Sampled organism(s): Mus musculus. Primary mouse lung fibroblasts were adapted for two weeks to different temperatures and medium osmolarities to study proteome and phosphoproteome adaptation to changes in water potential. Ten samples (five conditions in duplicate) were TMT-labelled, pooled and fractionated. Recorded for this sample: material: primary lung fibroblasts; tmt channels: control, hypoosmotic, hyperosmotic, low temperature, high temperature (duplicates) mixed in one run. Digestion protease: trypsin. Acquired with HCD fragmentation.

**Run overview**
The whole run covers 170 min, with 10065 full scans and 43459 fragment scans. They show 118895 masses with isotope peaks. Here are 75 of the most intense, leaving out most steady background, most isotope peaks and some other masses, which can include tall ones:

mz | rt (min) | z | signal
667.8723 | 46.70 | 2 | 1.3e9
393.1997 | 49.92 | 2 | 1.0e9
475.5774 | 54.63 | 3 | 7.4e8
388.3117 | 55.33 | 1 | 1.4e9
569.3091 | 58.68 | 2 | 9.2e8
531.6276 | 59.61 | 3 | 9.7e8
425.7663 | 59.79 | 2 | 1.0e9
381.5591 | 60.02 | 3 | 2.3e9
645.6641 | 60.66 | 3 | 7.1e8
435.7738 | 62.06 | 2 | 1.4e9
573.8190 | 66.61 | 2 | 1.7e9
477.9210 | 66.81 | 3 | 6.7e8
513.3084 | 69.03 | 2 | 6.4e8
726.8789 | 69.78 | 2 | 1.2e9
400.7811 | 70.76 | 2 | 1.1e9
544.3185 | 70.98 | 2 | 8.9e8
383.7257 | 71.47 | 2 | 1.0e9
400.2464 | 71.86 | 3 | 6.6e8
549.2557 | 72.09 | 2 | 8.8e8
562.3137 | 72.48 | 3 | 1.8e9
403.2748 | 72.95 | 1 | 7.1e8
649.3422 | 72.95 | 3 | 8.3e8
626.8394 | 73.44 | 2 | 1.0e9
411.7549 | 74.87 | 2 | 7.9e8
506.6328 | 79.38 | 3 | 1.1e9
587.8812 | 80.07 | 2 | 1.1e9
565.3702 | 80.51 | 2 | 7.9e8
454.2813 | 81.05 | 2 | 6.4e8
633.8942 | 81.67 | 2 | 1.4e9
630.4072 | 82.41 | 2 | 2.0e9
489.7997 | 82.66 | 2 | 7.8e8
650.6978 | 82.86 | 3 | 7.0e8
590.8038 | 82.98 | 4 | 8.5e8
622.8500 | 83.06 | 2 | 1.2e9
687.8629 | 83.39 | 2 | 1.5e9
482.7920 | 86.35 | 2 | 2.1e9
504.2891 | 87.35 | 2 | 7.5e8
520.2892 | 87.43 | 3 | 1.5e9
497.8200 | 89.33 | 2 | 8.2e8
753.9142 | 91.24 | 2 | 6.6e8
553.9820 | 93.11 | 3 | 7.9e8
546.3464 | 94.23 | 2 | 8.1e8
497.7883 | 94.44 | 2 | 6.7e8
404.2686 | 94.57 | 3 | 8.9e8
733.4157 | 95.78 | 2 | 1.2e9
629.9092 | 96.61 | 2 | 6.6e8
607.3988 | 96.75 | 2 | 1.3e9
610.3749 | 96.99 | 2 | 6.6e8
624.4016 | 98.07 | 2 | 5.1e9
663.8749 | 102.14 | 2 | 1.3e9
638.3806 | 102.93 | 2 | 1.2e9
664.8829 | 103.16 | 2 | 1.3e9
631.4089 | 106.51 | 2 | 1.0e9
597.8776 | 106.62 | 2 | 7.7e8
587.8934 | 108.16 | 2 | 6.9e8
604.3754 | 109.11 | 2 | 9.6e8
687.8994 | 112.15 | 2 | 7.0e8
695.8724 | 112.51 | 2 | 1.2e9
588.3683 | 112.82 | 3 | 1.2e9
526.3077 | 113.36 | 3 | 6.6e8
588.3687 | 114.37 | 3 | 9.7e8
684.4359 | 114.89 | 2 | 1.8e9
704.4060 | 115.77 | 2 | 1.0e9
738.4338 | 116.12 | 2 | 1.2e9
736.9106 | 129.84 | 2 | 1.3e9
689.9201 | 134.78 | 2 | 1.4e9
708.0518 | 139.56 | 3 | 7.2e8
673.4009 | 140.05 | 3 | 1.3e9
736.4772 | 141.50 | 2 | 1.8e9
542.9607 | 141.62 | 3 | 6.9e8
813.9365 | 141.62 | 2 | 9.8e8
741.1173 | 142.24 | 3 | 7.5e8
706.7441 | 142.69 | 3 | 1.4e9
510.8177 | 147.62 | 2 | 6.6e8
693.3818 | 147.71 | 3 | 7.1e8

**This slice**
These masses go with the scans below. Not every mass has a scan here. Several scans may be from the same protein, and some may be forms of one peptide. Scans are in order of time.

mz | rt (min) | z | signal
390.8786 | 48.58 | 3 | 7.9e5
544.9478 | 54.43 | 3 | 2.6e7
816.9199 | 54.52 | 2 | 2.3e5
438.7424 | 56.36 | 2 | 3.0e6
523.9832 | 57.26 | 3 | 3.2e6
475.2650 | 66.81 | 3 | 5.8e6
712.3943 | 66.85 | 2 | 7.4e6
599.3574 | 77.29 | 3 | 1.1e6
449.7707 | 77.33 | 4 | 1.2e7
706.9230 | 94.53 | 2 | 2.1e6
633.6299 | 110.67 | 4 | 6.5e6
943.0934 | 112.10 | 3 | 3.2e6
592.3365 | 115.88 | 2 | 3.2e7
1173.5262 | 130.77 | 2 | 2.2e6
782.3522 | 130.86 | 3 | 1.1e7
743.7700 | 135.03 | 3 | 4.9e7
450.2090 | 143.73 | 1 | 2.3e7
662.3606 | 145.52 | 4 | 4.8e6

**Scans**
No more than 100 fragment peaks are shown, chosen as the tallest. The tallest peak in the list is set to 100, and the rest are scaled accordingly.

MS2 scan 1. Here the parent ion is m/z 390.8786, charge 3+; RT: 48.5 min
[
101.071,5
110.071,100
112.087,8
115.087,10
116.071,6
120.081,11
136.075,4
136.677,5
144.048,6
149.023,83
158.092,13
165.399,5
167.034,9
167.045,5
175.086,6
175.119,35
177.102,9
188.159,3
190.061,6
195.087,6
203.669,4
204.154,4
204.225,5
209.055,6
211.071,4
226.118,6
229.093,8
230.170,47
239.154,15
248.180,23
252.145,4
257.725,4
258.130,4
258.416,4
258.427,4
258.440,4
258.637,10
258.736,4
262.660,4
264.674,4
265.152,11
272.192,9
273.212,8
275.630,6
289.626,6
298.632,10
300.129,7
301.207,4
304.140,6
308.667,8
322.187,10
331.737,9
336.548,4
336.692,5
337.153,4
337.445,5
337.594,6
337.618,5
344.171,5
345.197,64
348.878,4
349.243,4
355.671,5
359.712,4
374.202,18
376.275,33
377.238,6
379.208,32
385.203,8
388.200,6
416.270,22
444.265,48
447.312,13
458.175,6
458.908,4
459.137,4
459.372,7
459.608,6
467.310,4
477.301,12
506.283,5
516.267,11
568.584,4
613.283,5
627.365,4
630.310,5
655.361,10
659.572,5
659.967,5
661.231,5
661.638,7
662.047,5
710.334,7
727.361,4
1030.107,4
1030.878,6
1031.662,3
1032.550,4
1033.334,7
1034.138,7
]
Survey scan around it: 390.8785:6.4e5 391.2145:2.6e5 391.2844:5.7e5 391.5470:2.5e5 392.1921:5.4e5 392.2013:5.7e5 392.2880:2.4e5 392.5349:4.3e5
Suggested sequence: [+229.1629]-DVPNHGFR, 99%
Source protein: MBT domain-containing protein 1 (Mbtd1, Q6P5G3)
Ion assignments: 175.119 y1 | 322.187 y2 | 379.208 y3 | 516.267 y4 | 258.637 y4^2 | 630.310 y5 | 727.361 y6 | 345.197 b1 | 444.265 b2 | 655.361 b4 | 158.092 y1-NH3 | 613.283 y5-NH3 | 710.334 y6-NH3 | 355.671 y6-NH3^2 | 388.200 b5-NH3^2 | 416.270 a2 | 627.365 a4 | 385.203 precursor-NH3^3 | 110.071 imm. H | 112.087 imm. R-NH3 | 120.081 imm. F | 230.170 whole tag

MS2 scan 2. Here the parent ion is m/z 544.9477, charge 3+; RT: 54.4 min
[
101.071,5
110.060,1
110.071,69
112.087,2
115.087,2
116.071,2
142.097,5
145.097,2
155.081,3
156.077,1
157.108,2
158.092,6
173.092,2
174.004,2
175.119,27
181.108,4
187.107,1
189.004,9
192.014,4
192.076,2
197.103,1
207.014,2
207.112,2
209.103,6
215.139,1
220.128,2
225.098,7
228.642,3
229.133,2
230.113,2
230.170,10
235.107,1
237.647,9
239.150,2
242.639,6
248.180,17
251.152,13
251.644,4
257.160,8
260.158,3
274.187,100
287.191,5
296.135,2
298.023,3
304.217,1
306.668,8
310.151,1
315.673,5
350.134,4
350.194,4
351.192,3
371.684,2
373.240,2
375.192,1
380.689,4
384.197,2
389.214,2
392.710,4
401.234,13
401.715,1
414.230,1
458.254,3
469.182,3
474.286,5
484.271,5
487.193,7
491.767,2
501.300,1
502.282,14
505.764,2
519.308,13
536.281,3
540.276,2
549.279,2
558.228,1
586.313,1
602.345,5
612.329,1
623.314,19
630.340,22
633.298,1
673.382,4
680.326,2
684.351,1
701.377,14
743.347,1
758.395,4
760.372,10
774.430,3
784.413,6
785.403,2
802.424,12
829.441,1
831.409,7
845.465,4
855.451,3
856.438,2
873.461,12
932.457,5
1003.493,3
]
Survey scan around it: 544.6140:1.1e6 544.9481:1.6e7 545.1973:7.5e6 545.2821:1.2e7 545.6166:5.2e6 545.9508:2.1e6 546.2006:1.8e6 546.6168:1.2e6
Suggested sequence: [+229.1629]-GNTQATAHSFDVR, 99%
Source protein: Protein odr-4 homolog (Odr4, Q4PJX1)
Ion assignments: 175.119 y1 | 274.187 y2 | 389.214 y3 | 536.281 y4 | 623.314 y5 | 760.372 y6 | 380.689 y6^2 | 831.409 y7 | 932.457 y8 | 1003.493 y9 | 287.191 b1 | 401.234 b2 | 502.282 b3 | 630.340 b4 | 701.377 b5 | 802.424 b6 | 873.461 b7 | 505.764 b8^2 | 549.279 b9^2 | 680.326 b11^2 | 157.108 y1-H2O | 158.092 y1-NH3 | 257.160 y2-NH3 | 743.347 y6-NH3 | 371.684 y6-H2O^2 | 484.271 b3-H2O | 612.329 b4-H2O | 684.351 b5-NH3 | 784.413 b6-H2O | 785.403 b6-NH3 | 855.451 b7-H2O | 856.438 b7-NH3 | 540.276 b9-H2O^2 | 373.240 a2 | 474.286 a3 | 602.345 a4 | 673.382 a5 | 774.430 a6 | 845.465 a7 | 145.097 AT-CO internal | 155.081 AT-H2O internal | 173.092 AT internal | 181.108 AH-CO internal | 197.103 HS-CO internal | 207.112 SF-CO internal | 209.103 AH internal | 225.098 HS internal | 230.113 TQ internal | 235.107 SF internal | 296.135 AHS internal | 310.151 TAH internal | 350.134 SFD internal | 487.193 HSFD internal | 101.071 imm. Q | 110.071 imm. H | 112.087 imm. R-NH3 | 230.170 whole tag

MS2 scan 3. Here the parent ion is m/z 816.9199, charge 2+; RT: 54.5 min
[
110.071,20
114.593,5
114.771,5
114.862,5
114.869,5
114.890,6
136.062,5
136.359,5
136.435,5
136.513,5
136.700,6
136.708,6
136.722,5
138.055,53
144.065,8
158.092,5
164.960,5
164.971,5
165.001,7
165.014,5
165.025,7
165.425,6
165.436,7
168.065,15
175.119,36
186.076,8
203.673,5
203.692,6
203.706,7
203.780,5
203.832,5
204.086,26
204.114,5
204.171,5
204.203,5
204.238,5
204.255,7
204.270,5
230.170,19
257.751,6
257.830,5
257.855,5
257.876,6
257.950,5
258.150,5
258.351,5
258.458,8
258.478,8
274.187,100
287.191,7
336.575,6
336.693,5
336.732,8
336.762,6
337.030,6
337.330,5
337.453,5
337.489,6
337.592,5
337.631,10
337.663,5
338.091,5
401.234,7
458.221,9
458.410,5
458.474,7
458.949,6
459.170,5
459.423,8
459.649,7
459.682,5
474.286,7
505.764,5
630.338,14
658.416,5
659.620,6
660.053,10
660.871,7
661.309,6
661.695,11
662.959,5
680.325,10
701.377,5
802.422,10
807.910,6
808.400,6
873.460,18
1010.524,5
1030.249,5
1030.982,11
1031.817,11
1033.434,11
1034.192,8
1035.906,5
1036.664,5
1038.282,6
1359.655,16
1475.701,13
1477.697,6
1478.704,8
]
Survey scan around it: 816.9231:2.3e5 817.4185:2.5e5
Same neutral mass as scan 2, at another charge and at about the same time. Shared peaks include scan 2's b4, b5, b6, b7, b8^2, b11^2, y1 and y2.
Suggested sequence: [+229.1629]-GNTQATAHSFDVR, 99%
Source protein: Protein odr-4 homolog (Odr4, Q4PJX1)
Ion assignments: 175.119 y1 | 274.187 y2 | 287.191 b1 | 401.234 b2 | 630.338 b4 | 701.377 b5 | 802.422 b6 | 873.460 b7 | 1010.524 b8 | 505.764 b8^2 | 1359.655 b11 | 680.325 b11^2 | 158.092 y1-NH3 | 458.221 y8-NH3^2 | 474.286 a3 | 807.910 precursor-H2O^2 | 808.400 precursor-NH3^2 | 110.071 imm. H | 230.170 whole tag

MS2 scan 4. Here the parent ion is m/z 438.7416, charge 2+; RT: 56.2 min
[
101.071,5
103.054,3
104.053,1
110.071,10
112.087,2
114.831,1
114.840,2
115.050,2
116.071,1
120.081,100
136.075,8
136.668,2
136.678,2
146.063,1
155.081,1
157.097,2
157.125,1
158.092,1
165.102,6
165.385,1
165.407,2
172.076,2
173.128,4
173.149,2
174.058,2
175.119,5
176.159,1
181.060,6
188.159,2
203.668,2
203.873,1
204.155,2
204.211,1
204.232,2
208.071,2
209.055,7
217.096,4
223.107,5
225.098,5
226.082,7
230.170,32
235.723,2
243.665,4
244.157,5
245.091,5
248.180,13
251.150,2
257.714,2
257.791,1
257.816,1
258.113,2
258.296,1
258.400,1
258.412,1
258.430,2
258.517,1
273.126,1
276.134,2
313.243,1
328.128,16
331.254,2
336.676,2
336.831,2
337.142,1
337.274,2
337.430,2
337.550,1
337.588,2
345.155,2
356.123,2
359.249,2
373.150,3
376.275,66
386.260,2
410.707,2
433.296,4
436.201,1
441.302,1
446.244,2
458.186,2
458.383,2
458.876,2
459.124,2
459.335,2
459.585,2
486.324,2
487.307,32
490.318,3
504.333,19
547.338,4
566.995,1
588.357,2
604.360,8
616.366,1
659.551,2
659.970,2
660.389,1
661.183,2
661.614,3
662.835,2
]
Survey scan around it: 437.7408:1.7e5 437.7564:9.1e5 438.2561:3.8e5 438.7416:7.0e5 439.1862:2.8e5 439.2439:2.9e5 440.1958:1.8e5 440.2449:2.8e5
Suggested sequence: [+42.0106]-MVGGGGK[+229.1629], 99%
Source protein: Histone PARylation factor 1 (Hpf1, Q8CFE2)
Ion assignments: 376.275 y1 | 433.296 y2 | 490.318 y3 | 547.338 y4 | 604.360 y5 | 174.058 b1 | 273.126 b2 | 359.249 y1-NH3 | 146.063 a1 | 104.053 imm. M | 230.170 whole tag

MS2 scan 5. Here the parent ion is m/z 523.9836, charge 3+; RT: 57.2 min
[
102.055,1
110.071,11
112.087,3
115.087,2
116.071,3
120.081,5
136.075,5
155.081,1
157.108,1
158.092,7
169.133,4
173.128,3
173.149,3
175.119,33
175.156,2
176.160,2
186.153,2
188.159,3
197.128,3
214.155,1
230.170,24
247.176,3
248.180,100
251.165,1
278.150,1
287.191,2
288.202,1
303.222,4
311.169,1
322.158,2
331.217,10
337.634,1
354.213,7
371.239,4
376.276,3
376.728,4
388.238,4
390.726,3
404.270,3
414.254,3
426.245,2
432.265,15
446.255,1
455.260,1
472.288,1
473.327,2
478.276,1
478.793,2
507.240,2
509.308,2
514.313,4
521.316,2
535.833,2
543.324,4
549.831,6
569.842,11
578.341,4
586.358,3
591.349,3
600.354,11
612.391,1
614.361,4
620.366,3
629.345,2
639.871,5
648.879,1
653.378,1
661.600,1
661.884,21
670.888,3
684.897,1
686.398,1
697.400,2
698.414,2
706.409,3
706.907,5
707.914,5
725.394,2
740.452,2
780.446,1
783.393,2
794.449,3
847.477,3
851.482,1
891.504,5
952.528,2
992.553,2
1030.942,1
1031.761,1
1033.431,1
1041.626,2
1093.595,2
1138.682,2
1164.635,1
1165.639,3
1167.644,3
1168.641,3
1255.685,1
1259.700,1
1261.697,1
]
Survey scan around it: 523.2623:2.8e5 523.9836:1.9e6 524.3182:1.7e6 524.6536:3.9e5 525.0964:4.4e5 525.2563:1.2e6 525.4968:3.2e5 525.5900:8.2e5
Suggested sequence: [+229.1629]-TTLRFHLTPVR, 50%
Source protein: LINE-1 retrotransposable element ORF2 protein (Pol, P11369) (or a close relative), if the peptide is right
Ion assignments: 175.119 y1 | 371.239 y3 | 472.288 y4 | 1138.682 y9 | 569.842 y9^2 | 620.366 y10^2 | 331.217 b1 | 432.265 b2 | 549.831 b7^2 | 600.354 b8^2 | 648.879 b9^2 | 698.414 b10^2 | 157.108 y1-H2O | 158.092 y1-NH3 | 354.213 y3-NH3 | 455.260 y4-NH3 | 851.482 y7-H2O | 426.245 y7-H2O^2 | 414.254 b2-H2O | 591.349 b8-H2O^2 | 639.871 b9-H2O^2 | 303.222 a1 | 404.270 a2 | 110.071 imm. H | 112.087 imm. R-NH3 | 120.081 imm. F | 230.170 whole tag

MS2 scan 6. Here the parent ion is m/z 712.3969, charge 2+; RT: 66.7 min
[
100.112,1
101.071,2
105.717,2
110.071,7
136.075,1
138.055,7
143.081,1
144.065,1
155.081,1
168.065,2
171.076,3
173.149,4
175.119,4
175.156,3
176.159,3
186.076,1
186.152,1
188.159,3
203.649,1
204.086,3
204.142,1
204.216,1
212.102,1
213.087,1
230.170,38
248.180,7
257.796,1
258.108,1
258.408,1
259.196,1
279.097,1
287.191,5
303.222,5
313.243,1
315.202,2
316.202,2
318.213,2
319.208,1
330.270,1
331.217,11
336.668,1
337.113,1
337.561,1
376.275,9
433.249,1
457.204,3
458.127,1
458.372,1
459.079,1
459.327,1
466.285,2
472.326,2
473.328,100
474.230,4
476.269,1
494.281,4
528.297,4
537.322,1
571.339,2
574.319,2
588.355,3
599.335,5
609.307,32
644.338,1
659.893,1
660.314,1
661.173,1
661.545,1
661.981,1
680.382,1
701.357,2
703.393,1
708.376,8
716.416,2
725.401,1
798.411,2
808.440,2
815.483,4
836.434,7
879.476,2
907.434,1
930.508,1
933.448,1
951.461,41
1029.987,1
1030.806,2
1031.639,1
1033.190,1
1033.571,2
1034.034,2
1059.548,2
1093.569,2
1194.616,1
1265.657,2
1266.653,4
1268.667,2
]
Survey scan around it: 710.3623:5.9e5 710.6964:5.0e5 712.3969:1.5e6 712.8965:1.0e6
Suggested sequence: [+229.1629]-TYDVQDPK[+229.1629], 99%
Source protein: Protein odr-4 homolog (Odr4, Q4PJX1)
Ion assignments: 376.275 y1 | 473.328 y2 | 588.355 y3 | 716.416 y4 | 815.483 y5 | 930.508 y6 | 1093.569 y7 | 331.217 b1 | 494.281 b2 | 609.307 b3 | 708.376 b4 | 836.434 b5 | 951.461 b6 | 476.269 b2-H2O | 933.448 b6-H2O | 303.222 a1 | 466.285 a2 | 680.382 a4 | 808.440 a5 | 703.393 precursor-H2O^2 | 213.087 DP internal | 279.097 YD internal | 101.071 imm. Q | 136.075 imm. Y | 230.170 whole tag

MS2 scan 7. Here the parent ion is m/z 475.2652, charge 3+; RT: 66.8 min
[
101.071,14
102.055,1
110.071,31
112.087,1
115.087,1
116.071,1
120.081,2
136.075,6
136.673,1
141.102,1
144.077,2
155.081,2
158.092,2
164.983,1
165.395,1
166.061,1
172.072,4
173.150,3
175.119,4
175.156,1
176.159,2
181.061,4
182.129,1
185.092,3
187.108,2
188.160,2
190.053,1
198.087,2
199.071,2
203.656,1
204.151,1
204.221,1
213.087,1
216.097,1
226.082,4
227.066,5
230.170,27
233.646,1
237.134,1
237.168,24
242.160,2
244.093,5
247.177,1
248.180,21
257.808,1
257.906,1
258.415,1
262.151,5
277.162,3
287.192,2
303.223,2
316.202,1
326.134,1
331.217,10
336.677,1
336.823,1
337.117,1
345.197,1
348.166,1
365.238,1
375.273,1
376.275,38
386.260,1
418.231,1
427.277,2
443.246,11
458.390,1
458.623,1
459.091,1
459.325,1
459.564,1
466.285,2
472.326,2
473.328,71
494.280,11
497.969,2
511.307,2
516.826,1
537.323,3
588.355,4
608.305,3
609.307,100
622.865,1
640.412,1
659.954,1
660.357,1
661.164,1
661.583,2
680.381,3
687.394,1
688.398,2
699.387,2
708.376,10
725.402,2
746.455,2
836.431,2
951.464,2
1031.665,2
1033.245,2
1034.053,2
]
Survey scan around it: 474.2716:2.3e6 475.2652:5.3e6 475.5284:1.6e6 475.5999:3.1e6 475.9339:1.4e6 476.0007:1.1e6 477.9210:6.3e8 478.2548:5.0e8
The same neutral mass as scan 6, in a different charge state and at about the same time. Shared peaks include that scan's b2, b3, b4, b5, b6, y1, y2 and y3.
Suggested sequence: [+229.1629]-TYDVQDPK[+229.1629], 99%
Source protein: Protein odr-4 homolog (Odr4, Q4PJX1)
Ion assignments: 376.275 y1 | 473.328 y2 | 237.168 y2^2 | 588.355 y3 | 331.217 b1 | 494.280 b2 | 609.307 b3 | 708.376 b4 | 836.431 b5 | 951.464 b6 | 699.387 y4-NH3 | 303.223 a1 | 466.285 a2 | 680.381 a4 | 185.092 DP-CO internal | 213.087 DP internal | 216.097 QD-CO internal | 244.093 QD internal | 101.071 imm. Q | 136.075 imm. Y | 230.170 whole tag

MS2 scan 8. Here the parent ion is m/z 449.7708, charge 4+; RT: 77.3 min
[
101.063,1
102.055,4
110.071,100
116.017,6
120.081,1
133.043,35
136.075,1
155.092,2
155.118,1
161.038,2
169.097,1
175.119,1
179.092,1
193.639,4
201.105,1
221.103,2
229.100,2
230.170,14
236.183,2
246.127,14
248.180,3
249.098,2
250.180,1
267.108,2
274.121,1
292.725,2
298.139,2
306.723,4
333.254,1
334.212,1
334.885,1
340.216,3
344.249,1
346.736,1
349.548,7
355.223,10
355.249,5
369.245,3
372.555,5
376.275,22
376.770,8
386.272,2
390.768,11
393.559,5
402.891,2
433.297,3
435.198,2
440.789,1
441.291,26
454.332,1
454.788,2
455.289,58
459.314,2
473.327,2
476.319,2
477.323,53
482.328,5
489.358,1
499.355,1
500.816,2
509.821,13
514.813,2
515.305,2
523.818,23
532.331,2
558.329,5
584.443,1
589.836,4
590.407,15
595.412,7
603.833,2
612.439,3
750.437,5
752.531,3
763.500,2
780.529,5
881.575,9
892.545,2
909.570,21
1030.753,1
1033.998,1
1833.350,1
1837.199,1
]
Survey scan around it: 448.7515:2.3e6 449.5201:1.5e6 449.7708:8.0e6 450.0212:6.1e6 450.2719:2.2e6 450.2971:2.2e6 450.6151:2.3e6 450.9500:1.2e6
Suggested sequence: [+229.1629]-RLLPAEHC[+57.0215]ITK[+229.1629], 99%
Source protein: Zinc finger MIZ domain-containing protein 1 (Zmiz1, Q6P1E1) (or a close relative)
Ion assignments: 376.275 y1 | 477.323 y2 | 590.407 y3 | 750.437 y4 | 386.272 b1 | 193.639 b1^2 | 499.355 b2 | 250.180 b2^2 | 612.439 b3 | 306.723 b3^2 | 355.249 b4^2 | 780.529 b5 | 390.768 b5^2 | 909.570 b6 | 455.289 b6^2 | 523.818 b7^2 | 349.548 b7^3 | 603.833 b8^2 | 402.891 b8^3 | 459.314 y2-H2O | 482.328 b2-NH3 | 595.412 b3-NH3 | 346.736 b4-NH3^2 | 763.500 b5-NH3 | 892.545 b6-NH3 | 514.813 b7-H2O^2 | 515.305 b7-NH3^2 | 584.443 a3 | 752.531 a5 | 881.575 a6 | 169.097 PA internal | 246.127 C[+57.0215]I-CO internal | 249.098 EH-H2O internal | 267.108 EH internal | 274.121 C[+57.0215]I internal | 298.139 PAE internal | 435.198 PAEH internal | 102.055 imm. E | 110.071 imm. H | 133.043 imm. C(cam) | 230.170 whole tag

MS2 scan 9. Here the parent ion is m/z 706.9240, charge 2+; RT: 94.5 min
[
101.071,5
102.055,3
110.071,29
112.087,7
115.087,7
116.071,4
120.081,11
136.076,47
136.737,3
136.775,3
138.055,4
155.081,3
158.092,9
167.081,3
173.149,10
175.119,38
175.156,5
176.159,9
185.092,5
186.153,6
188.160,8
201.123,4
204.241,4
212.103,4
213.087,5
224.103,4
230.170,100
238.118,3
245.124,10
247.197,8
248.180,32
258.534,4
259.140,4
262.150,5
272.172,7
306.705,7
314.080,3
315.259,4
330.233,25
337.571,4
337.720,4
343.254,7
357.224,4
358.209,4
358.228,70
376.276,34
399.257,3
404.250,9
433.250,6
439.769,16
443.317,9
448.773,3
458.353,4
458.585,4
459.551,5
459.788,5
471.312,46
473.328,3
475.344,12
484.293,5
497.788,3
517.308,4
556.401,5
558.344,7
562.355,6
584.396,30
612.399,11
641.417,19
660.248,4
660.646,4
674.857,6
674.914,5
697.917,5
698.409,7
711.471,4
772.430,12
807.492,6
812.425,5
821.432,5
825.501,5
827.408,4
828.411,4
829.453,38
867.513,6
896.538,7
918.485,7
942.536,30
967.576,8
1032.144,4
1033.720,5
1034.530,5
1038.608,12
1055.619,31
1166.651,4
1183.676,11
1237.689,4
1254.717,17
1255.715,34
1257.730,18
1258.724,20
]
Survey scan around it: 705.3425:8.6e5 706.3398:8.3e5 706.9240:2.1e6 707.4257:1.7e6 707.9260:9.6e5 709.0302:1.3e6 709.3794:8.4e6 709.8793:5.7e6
Suggested sequence: [+229.1629]-QLLGPSAAALSR, 99%
Source protein: Pleckstrin homology domain-containing family G member 2 (Plekhg2, Q6KAU7)
Ion assignments: 175.119 y1 | 262.150 y2 | 517.308 y5 | 772.430 y8 | 829.453 y9 | 942.536 y10 | 1055.619 y11 | 358.228 b1 | 471.312 b2 | 584.396 b3 | 641.417 b4 | 825.501 b6 | 896.538 b7 | 967.576 b8 | 1038.608 b9 | 158.092 y1-NH3 | 245.124 y2-NH3 | 357.224 y3-H2O | 358.209 y3-NH3 | 812.425 y9-NH3 | 807.492 b6-H2O | 330.233 a1 | 443.317 a2 | 556.401 a3 | 697.917 precursor-H2O^2 | 698.409 precursor-NH3^2 | 101.071 imm. Q | 112.087 imm. R-NH3 | 230.170 whole tag

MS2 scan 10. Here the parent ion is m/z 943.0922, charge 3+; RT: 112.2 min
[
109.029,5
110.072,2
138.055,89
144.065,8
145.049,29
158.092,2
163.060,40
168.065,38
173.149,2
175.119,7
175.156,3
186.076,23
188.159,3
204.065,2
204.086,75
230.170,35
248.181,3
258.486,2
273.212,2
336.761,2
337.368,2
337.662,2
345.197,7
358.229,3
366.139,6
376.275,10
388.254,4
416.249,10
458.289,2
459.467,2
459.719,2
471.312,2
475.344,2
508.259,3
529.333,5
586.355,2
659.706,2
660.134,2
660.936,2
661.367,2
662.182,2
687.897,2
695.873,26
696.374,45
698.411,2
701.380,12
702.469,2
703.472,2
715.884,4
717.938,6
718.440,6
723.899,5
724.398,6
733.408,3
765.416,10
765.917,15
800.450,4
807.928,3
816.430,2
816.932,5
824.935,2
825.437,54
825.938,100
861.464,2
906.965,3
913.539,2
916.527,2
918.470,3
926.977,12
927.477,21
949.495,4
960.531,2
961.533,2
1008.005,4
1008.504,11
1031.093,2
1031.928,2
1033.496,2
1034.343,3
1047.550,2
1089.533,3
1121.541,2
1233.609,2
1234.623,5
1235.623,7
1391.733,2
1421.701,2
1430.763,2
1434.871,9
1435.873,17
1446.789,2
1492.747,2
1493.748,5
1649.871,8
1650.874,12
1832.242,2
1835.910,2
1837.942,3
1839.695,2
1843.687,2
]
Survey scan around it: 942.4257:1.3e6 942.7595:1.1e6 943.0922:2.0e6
Suggested sequence: [+229.1629]-WLGDVLSN[+1378.4757]ASR with an M+2 precursor, 90%
Source protein: Acid sphingomyelinase-like phosphodiesterase 3b (Smpdl3b, P58242)
Ion assignments: 175.119 y1 | 918.470 y9 | 416.249 b1 | 529.333 b2 | 586.355 b3 | 701.380 b4 | 800.450 b5 | 913.539 b6 | 158.092 y1-NH3 | 388.254 a1 | 138.055 ox HexNAc fragment | 144.065 ox HexNAc fragment | 168.065 ox HexNAc-2H2O | 186.076 ox HexNAc-H2O | 204.086 ox HexNAc | 366.139 ox HexHexNAc | 723.899 Y0^2 | 825.437 Y1^2 | 926.977 Y2^2 | 1008.005 Y3^2 | 1446.789 Y0 | 1649.871 Y1 | 230.170 whole tag | 724.398 Y0^2 iso1 | 825.938 Y1^2 iso1 | 927.477 Y2^2 iso1 | 1008.504 Y3^2 iso1 | 1650.874 Y1 iso1

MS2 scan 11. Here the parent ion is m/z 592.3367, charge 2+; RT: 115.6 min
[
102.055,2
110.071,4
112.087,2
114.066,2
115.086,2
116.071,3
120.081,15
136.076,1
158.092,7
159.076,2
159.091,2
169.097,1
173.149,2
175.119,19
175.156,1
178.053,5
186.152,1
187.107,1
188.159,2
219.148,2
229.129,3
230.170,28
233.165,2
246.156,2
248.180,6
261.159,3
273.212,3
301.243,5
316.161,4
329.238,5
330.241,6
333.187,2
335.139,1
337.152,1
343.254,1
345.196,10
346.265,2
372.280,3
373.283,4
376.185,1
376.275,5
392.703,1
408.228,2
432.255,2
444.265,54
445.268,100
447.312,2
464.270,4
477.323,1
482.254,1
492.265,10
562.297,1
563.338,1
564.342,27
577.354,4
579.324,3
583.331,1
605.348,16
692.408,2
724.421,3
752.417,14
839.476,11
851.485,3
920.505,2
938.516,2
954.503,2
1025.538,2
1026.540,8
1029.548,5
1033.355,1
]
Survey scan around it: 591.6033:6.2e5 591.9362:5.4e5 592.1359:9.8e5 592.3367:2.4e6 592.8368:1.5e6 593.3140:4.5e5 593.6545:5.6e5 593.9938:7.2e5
Suggested sequence: [+229.1629]-DFIFVSAR, 99%
Source protein: Phosphatidylinositol 3,4,5-trisphosphate 5-phosphatase 2 (Inppl1, Q6P549)
Ion assignments: 175.119 y1 | 246.156 y2 | 333.187 y3 | 432.255 y4 | 579.324 y5 | 692.408 y6 | 839.476 y7 | 345.196 b1 | 492.265 b2 | 605.348 b3 | 752.417 b4 | 851.485 b5 | 938.516 b6 | 158.092 y1-NH3 | 229.129 y2-NH3 | 316.161 y3-NH3 | 562.297 y5-NH3 | 920.505 b6-H2O | 464.270 a2 | 577.354 a3 | 724.421 a4 | 583.331 precursor-H2O^2 | 408.228 FIF internal | 112.087 imm. R-NH3 | 120.081 imm. F | 230.170 whole tag

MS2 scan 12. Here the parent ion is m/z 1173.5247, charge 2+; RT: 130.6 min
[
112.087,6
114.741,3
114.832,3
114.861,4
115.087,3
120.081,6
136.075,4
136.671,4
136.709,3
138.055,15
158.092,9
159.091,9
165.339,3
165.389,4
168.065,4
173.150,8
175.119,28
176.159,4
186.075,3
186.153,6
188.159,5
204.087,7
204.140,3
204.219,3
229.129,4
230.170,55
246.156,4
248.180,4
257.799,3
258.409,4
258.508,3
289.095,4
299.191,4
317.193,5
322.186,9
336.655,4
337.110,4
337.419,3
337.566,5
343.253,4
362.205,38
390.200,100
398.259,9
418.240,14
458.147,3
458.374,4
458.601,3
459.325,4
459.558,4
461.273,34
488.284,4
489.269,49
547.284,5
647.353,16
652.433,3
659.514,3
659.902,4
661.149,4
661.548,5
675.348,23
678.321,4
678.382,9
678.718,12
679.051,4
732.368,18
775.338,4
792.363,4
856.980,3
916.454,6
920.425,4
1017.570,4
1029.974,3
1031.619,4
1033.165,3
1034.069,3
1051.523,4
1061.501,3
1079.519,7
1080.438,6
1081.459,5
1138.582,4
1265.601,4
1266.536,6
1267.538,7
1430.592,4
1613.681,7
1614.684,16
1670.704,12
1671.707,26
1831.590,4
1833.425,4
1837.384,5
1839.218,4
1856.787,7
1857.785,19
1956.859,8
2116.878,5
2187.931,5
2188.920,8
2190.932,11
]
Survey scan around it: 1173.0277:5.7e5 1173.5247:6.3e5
Suggested sequence: [+229.1629]-C[+57.0215]VWGPSYWC[+57.0215]QNMETAAR with an M+1 precursor, 99%
Source protein: Prosaposin (Psap, Q61207)
Ion assignments: 175.119 y1 | 246.156 y2 | 317.193 y3 | 418.240 y4 | 547.284 y5 | 678.321 y6 | 792.363 y7 | 920.425 y8 | 1266.536 y10 | 1613.681 y13 | 1670.704 y14 | 1856.787 y15 | 390.200 b1 | 489.269 b2 | 675.348 b3 | 732.368 b4 | 916.454 b6 | 1079.519 b7 | 1265.601 b8 | 158.092 y1-NH3 | 229.129 y2-NH3 | 775.338 y7-NH3 | 1061.501 b7-H2O | 362.205 a1 | 461.273 a2 | 647.353 a3 | 1051.523 a7 | 289.095 C[+57.0215]Q internal | 112.087 imm. R-NH3 | 136.075 imm. Y | 159.091 imm. W | 230.170 whole tag | 1267.538 y10 iso1 | 1614.684 y13 iso1 | 1671.707 y14 iso1 | 1857.785 y15 iso1

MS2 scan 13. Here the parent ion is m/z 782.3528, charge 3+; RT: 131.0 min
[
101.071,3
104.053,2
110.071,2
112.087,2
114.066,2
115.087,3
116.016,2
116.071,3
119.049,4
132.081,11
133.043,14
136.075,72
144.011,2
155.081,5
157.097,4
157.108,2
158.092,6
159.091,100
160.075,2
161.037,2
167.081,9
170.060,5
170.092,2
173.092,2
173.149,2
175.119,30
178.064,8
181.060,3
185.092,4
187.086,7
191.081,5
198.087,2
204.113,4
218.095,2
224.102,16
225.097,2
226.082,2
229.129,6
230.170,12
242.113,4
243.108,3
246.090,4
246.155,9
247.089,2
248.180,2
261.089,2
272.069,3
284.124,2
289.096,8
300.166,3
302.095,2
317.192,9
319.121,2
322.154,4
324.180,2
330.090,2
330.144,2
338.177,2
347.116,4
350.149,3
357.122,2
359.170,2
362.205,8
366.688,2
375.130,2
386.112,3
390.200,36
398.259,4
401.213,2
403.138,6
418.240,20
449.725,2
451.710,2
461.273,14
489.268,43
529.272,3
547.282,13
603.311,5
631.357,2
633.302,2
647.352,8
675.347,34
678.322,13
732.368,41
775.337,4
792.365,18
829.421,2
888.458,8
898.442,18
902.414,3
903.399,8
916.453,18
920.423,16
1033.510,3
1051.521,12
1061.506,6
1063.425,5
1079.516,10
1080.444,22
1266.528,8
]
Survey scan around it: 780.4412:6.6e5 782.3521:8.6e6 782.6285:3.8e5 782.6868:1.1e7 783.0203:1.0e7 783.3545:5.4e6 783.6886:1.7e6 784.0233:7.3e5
Suggested sequence: [+229.1629]-C[+57.0215]VWGPSYWC[+57.0215]QNMETAAR, 99%
Source protein: Prosaposin (Psap, Q61207)
Ion assignments: 175.119 y1 | 246.155 y2 | 317.192 y3 | 418.240 y4 | 547.282 y5 | 678.322 y6 | 792.365 y7 | 920.423 y8 | 1080.444 y9 | 1266.528 y10 | 390.200 b1 | 489.268 b2 | 675.347 b3 | 732.368 b4 | 829.421 b5 | 916.453 b6 | 1079.516 b7 | 157.108 y1-H2O | 158.092 y1-NH3 | 229.129 y2-NH3 | 300.166 y3-NH3 | 401.213 y4-NH3 | 529.272 y5-H2O | 775.337 y7-NH3 | 902.414 y8-H2O | 903.399 y8-NH3 | 451.710 y8-H2O^2 | 1063.425 y9-NH3 | 898.442 b6-H2O | 1061.506 b7-H2O | 362.205 a1 | 461.273 a2 | 647.352 a3 | 888.458 a6 | 1051.521 a7 | 155.081 GP internal | 157.097 PS-CO internal | 167.081 PS-H2O internal | 173.092 TA internal | 185.092 PS internal | 218.095 NM-CO internal | 224.102 GPS-H2O internal | 242.113 GPS internal | 243.108 QN internal | 246.090 NM internal | 261.089 ME internal | 289.096 C[+57.0215]Q internal | 319.121 WC[+57.0215]-CO internal | 322.154 YW-CO internal | 347.116 WC[+57.0215] internal | 350.149 YW internal | 357.122 NME-H2O internal | 375.130 NME internal | 403.138 C[+57.0215]QN internal | 101.071 imm. Q | 104.053 imm. M | 112.087 imm. R-NH3 | 133.043 imm. C(cam) | 136.075 imm. Y | 159.091 imm. W | 230.170 whole tag

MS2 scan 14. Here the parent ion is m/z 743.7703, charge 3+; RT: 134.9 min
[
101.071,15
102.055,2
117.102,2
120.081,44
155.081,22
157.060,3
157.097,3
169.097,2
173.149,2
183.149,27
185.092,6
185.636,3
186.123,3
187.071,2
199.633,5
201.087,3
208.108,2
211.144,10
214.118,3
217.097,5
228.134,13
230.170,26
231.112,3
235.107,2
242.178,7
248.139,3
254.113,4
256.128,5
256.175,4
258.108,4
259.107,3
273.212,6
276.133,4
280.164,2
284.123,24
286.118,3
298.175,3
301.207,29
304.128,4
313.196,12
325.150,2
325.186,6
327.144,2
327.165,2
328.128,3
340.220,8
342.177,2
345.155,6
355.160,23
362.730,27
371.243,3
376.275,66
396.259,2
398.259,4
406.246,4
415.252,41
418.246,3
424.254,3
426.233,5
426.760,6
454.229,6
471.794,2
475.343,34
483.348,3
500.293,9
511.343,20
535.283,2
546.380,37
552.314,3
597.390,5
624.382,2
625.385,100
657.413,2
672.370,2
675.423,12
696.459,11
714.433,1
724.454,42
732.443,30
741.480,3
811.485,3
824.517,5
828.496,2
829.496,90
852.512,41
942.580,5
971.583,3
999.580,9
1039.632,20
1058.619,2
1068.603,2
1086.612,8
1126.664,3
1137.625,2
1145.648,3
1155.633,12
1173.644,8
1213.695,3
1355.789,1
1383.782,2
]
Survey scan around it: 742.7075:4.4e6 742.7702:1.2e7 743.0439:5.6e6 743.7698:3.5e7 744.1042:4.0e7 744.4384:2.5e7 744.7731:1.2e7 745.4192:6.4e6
Suggested sequence: no confident match

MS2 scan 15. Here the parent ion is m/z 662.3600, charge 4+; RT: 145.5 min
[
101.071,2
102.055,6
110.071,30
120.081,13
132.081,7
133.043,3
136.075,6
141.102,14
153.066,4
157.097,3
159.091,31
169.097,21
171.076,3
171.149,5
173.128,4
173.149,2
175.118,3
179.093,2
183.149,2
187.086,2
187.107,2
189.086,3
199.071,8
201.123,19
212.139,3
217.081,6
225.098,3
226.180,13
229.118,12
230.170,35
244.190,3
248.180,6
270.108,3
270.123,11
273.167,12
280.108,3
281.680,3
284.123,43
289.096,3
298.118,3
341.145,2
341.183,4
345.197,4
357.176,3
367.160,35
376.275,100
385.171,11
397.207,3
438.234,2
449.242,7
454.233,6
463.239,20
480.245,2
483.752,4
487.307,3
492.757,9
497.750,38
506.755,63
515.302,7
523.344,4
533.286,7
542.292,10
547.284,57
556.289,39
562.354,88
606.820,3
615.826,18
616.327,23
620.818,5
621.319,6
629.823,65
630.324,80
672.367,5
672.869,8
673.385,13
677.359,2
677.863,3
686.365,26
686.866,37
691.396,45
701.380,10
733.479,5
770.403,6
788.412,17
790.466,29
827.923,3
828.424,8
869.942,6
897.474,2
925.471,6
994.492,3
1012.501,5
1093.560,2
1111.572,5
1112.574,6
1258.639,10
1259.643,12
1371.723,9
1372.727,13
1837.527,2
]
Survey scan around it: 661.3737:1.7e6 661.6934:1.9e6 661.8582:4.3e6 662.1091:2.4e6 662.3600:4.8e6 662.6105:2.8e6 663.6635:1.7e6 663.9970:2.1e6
Suggested sequence: [+229.1629]-DGLWSHSVFLPADTVVEWK[+229.1629] with an M+2 precursor, 99%
Source protein: Starch-binding domain-containing protein 1 (Stbd1, Q8C7E7)
Ion assignments: 376.275 y1 | 562.354 y2 | 281.680 y2^2 | 691.396 y3 | 790.466 y4 | 533.286 y16^4 | 345.197 b1 | 515.302 b3 | 701.380 b4 | 788.412 b5 | 925.471 b6 | 463.239 b6^2 | 1012.501 b7 | 506.755 b7^2 | 1111.572 b8 | 556.289 b8^2 | 1258.639 b9 | 629.823 b9^2 | 1371.723 b10 | 686.365 b10^2 | 770.403 b12^2 | 827.923 b13^2 | 273.167 y2-NH3^2 | 673.385 y3-H2O | 454.233 b6-H2O^2 | 994.492 b7-H2O | 497.750 b7-H2O^2 | 1093.560 b8-H2O | 547.284 b8-H2O^2 | 620.818 b9-H2O^2 | 677.359 b10-H2O^2 | 487.307 a3 | 897.474 a6 | 141.102 PA-CO internal | 169.097 PA internal | 173.128 TV-CO internal | 187.107 SV internal | 189.086 DT-CO internal | 199.071 DT-H2O internal | 201.123 TV internal | 217.081 DT internal | 225.098 SH internal | 229.118 VE internal | 284.123 PAD internal | 385.171 PADT internal | 397.207 LPAD internal | 102.055 imm. E | 110.071 imm. H | 120.081 imm. F | 159.091 imm. W | 230.170 whole tag | 621.319 b9-H2O^2 iso1 | 630.324 b9^2 iso1 | 677.863 b10-H2O^2 iso1 | 686.866 b10^2 iso1 | 828.424 b13^2 iso1 | 1112.574 b8 iso1 | 1259.643 b9 iso1 | 1372.727 b10 iso1

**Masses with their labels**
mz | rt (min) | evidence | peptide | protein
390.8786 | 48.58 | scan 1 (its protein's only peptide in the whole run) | [+229.1629]-DVPNHGFR | Mbtd1 (rests on one peptide)
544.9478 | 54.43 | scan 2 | [+229.1629]-GNTQATAHSFDVR | Odr4
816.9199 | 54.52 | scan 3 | [+229.1629]-GNTQATAHSFDVR | Odr4
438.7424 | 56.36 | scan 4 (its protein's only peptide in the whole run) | [+42.0106]-MVGGGGK[+229.1629] | Hpf1 (rests on one peptide)
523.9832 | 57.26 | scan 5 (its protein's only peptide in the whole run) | [+229.1629]-TTLRFHLTPVR (only a guess) | Pol (or a close relative), if the peptide is right (rests on one peptide)
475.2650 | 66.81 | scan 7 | [+229.1629]-TYDVQDPK[+229.1629] | Odr4
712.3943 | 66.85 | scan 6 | [+229.1629]-TYDVQDPK[+229.1629] | Odr4
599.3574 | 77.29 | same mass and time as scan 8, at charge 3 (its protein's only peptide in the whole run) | [+229.1629]-RLLPAEHC[+57.0215]ITK[+229.1629] | Zmiz1 (or a close relative) (rests on one peptide)
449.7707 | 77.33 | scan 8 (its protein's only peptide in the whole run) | [+229.1629]-RLLPAEHC[+57.0215]ITK[+229.1629] | Zmiz1 (or a close relative) (rests on one peptide)
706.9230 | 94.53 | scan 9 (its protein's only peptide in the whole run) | [+229.1629]-QLLGPSAAALSR | Plekhg2 (rests on one peptide)
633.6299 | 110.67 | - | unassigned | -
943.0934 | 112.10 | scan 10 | [+229.1629]-WLGDVLSN[+1378.4757]ASR with an M+2 precursor | Smpdl3b
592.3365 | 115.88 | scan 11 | [+229.1629]-DFIFVSAR | Inppl1
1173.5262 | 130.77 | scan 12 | [+229.1629]-C[+57.0215]VWGPSYWC[+57.0215]QNMETAAR with an M+1 precursor | Psap
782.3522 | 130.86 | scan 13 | [+229.1629]-C[+57.0215]VWGPSYWC[+57.0215]QNMETAAR | Psap
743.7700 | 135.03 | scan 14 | unassigned | -
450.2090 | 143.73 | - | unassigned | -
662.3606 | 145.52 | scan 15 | [+229.1629]-DGLWSHSVFLPADTVVEWK[+229.1629] with an M+2 precursor | Stbd1

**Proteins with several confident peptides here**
- Scans 2, 3, 6 and 7: 2 peptides of Protein odr-4 homolog (Odr4, Q4PJX1). These scans cover residues 151-158 and 242-254 of its 447 residues.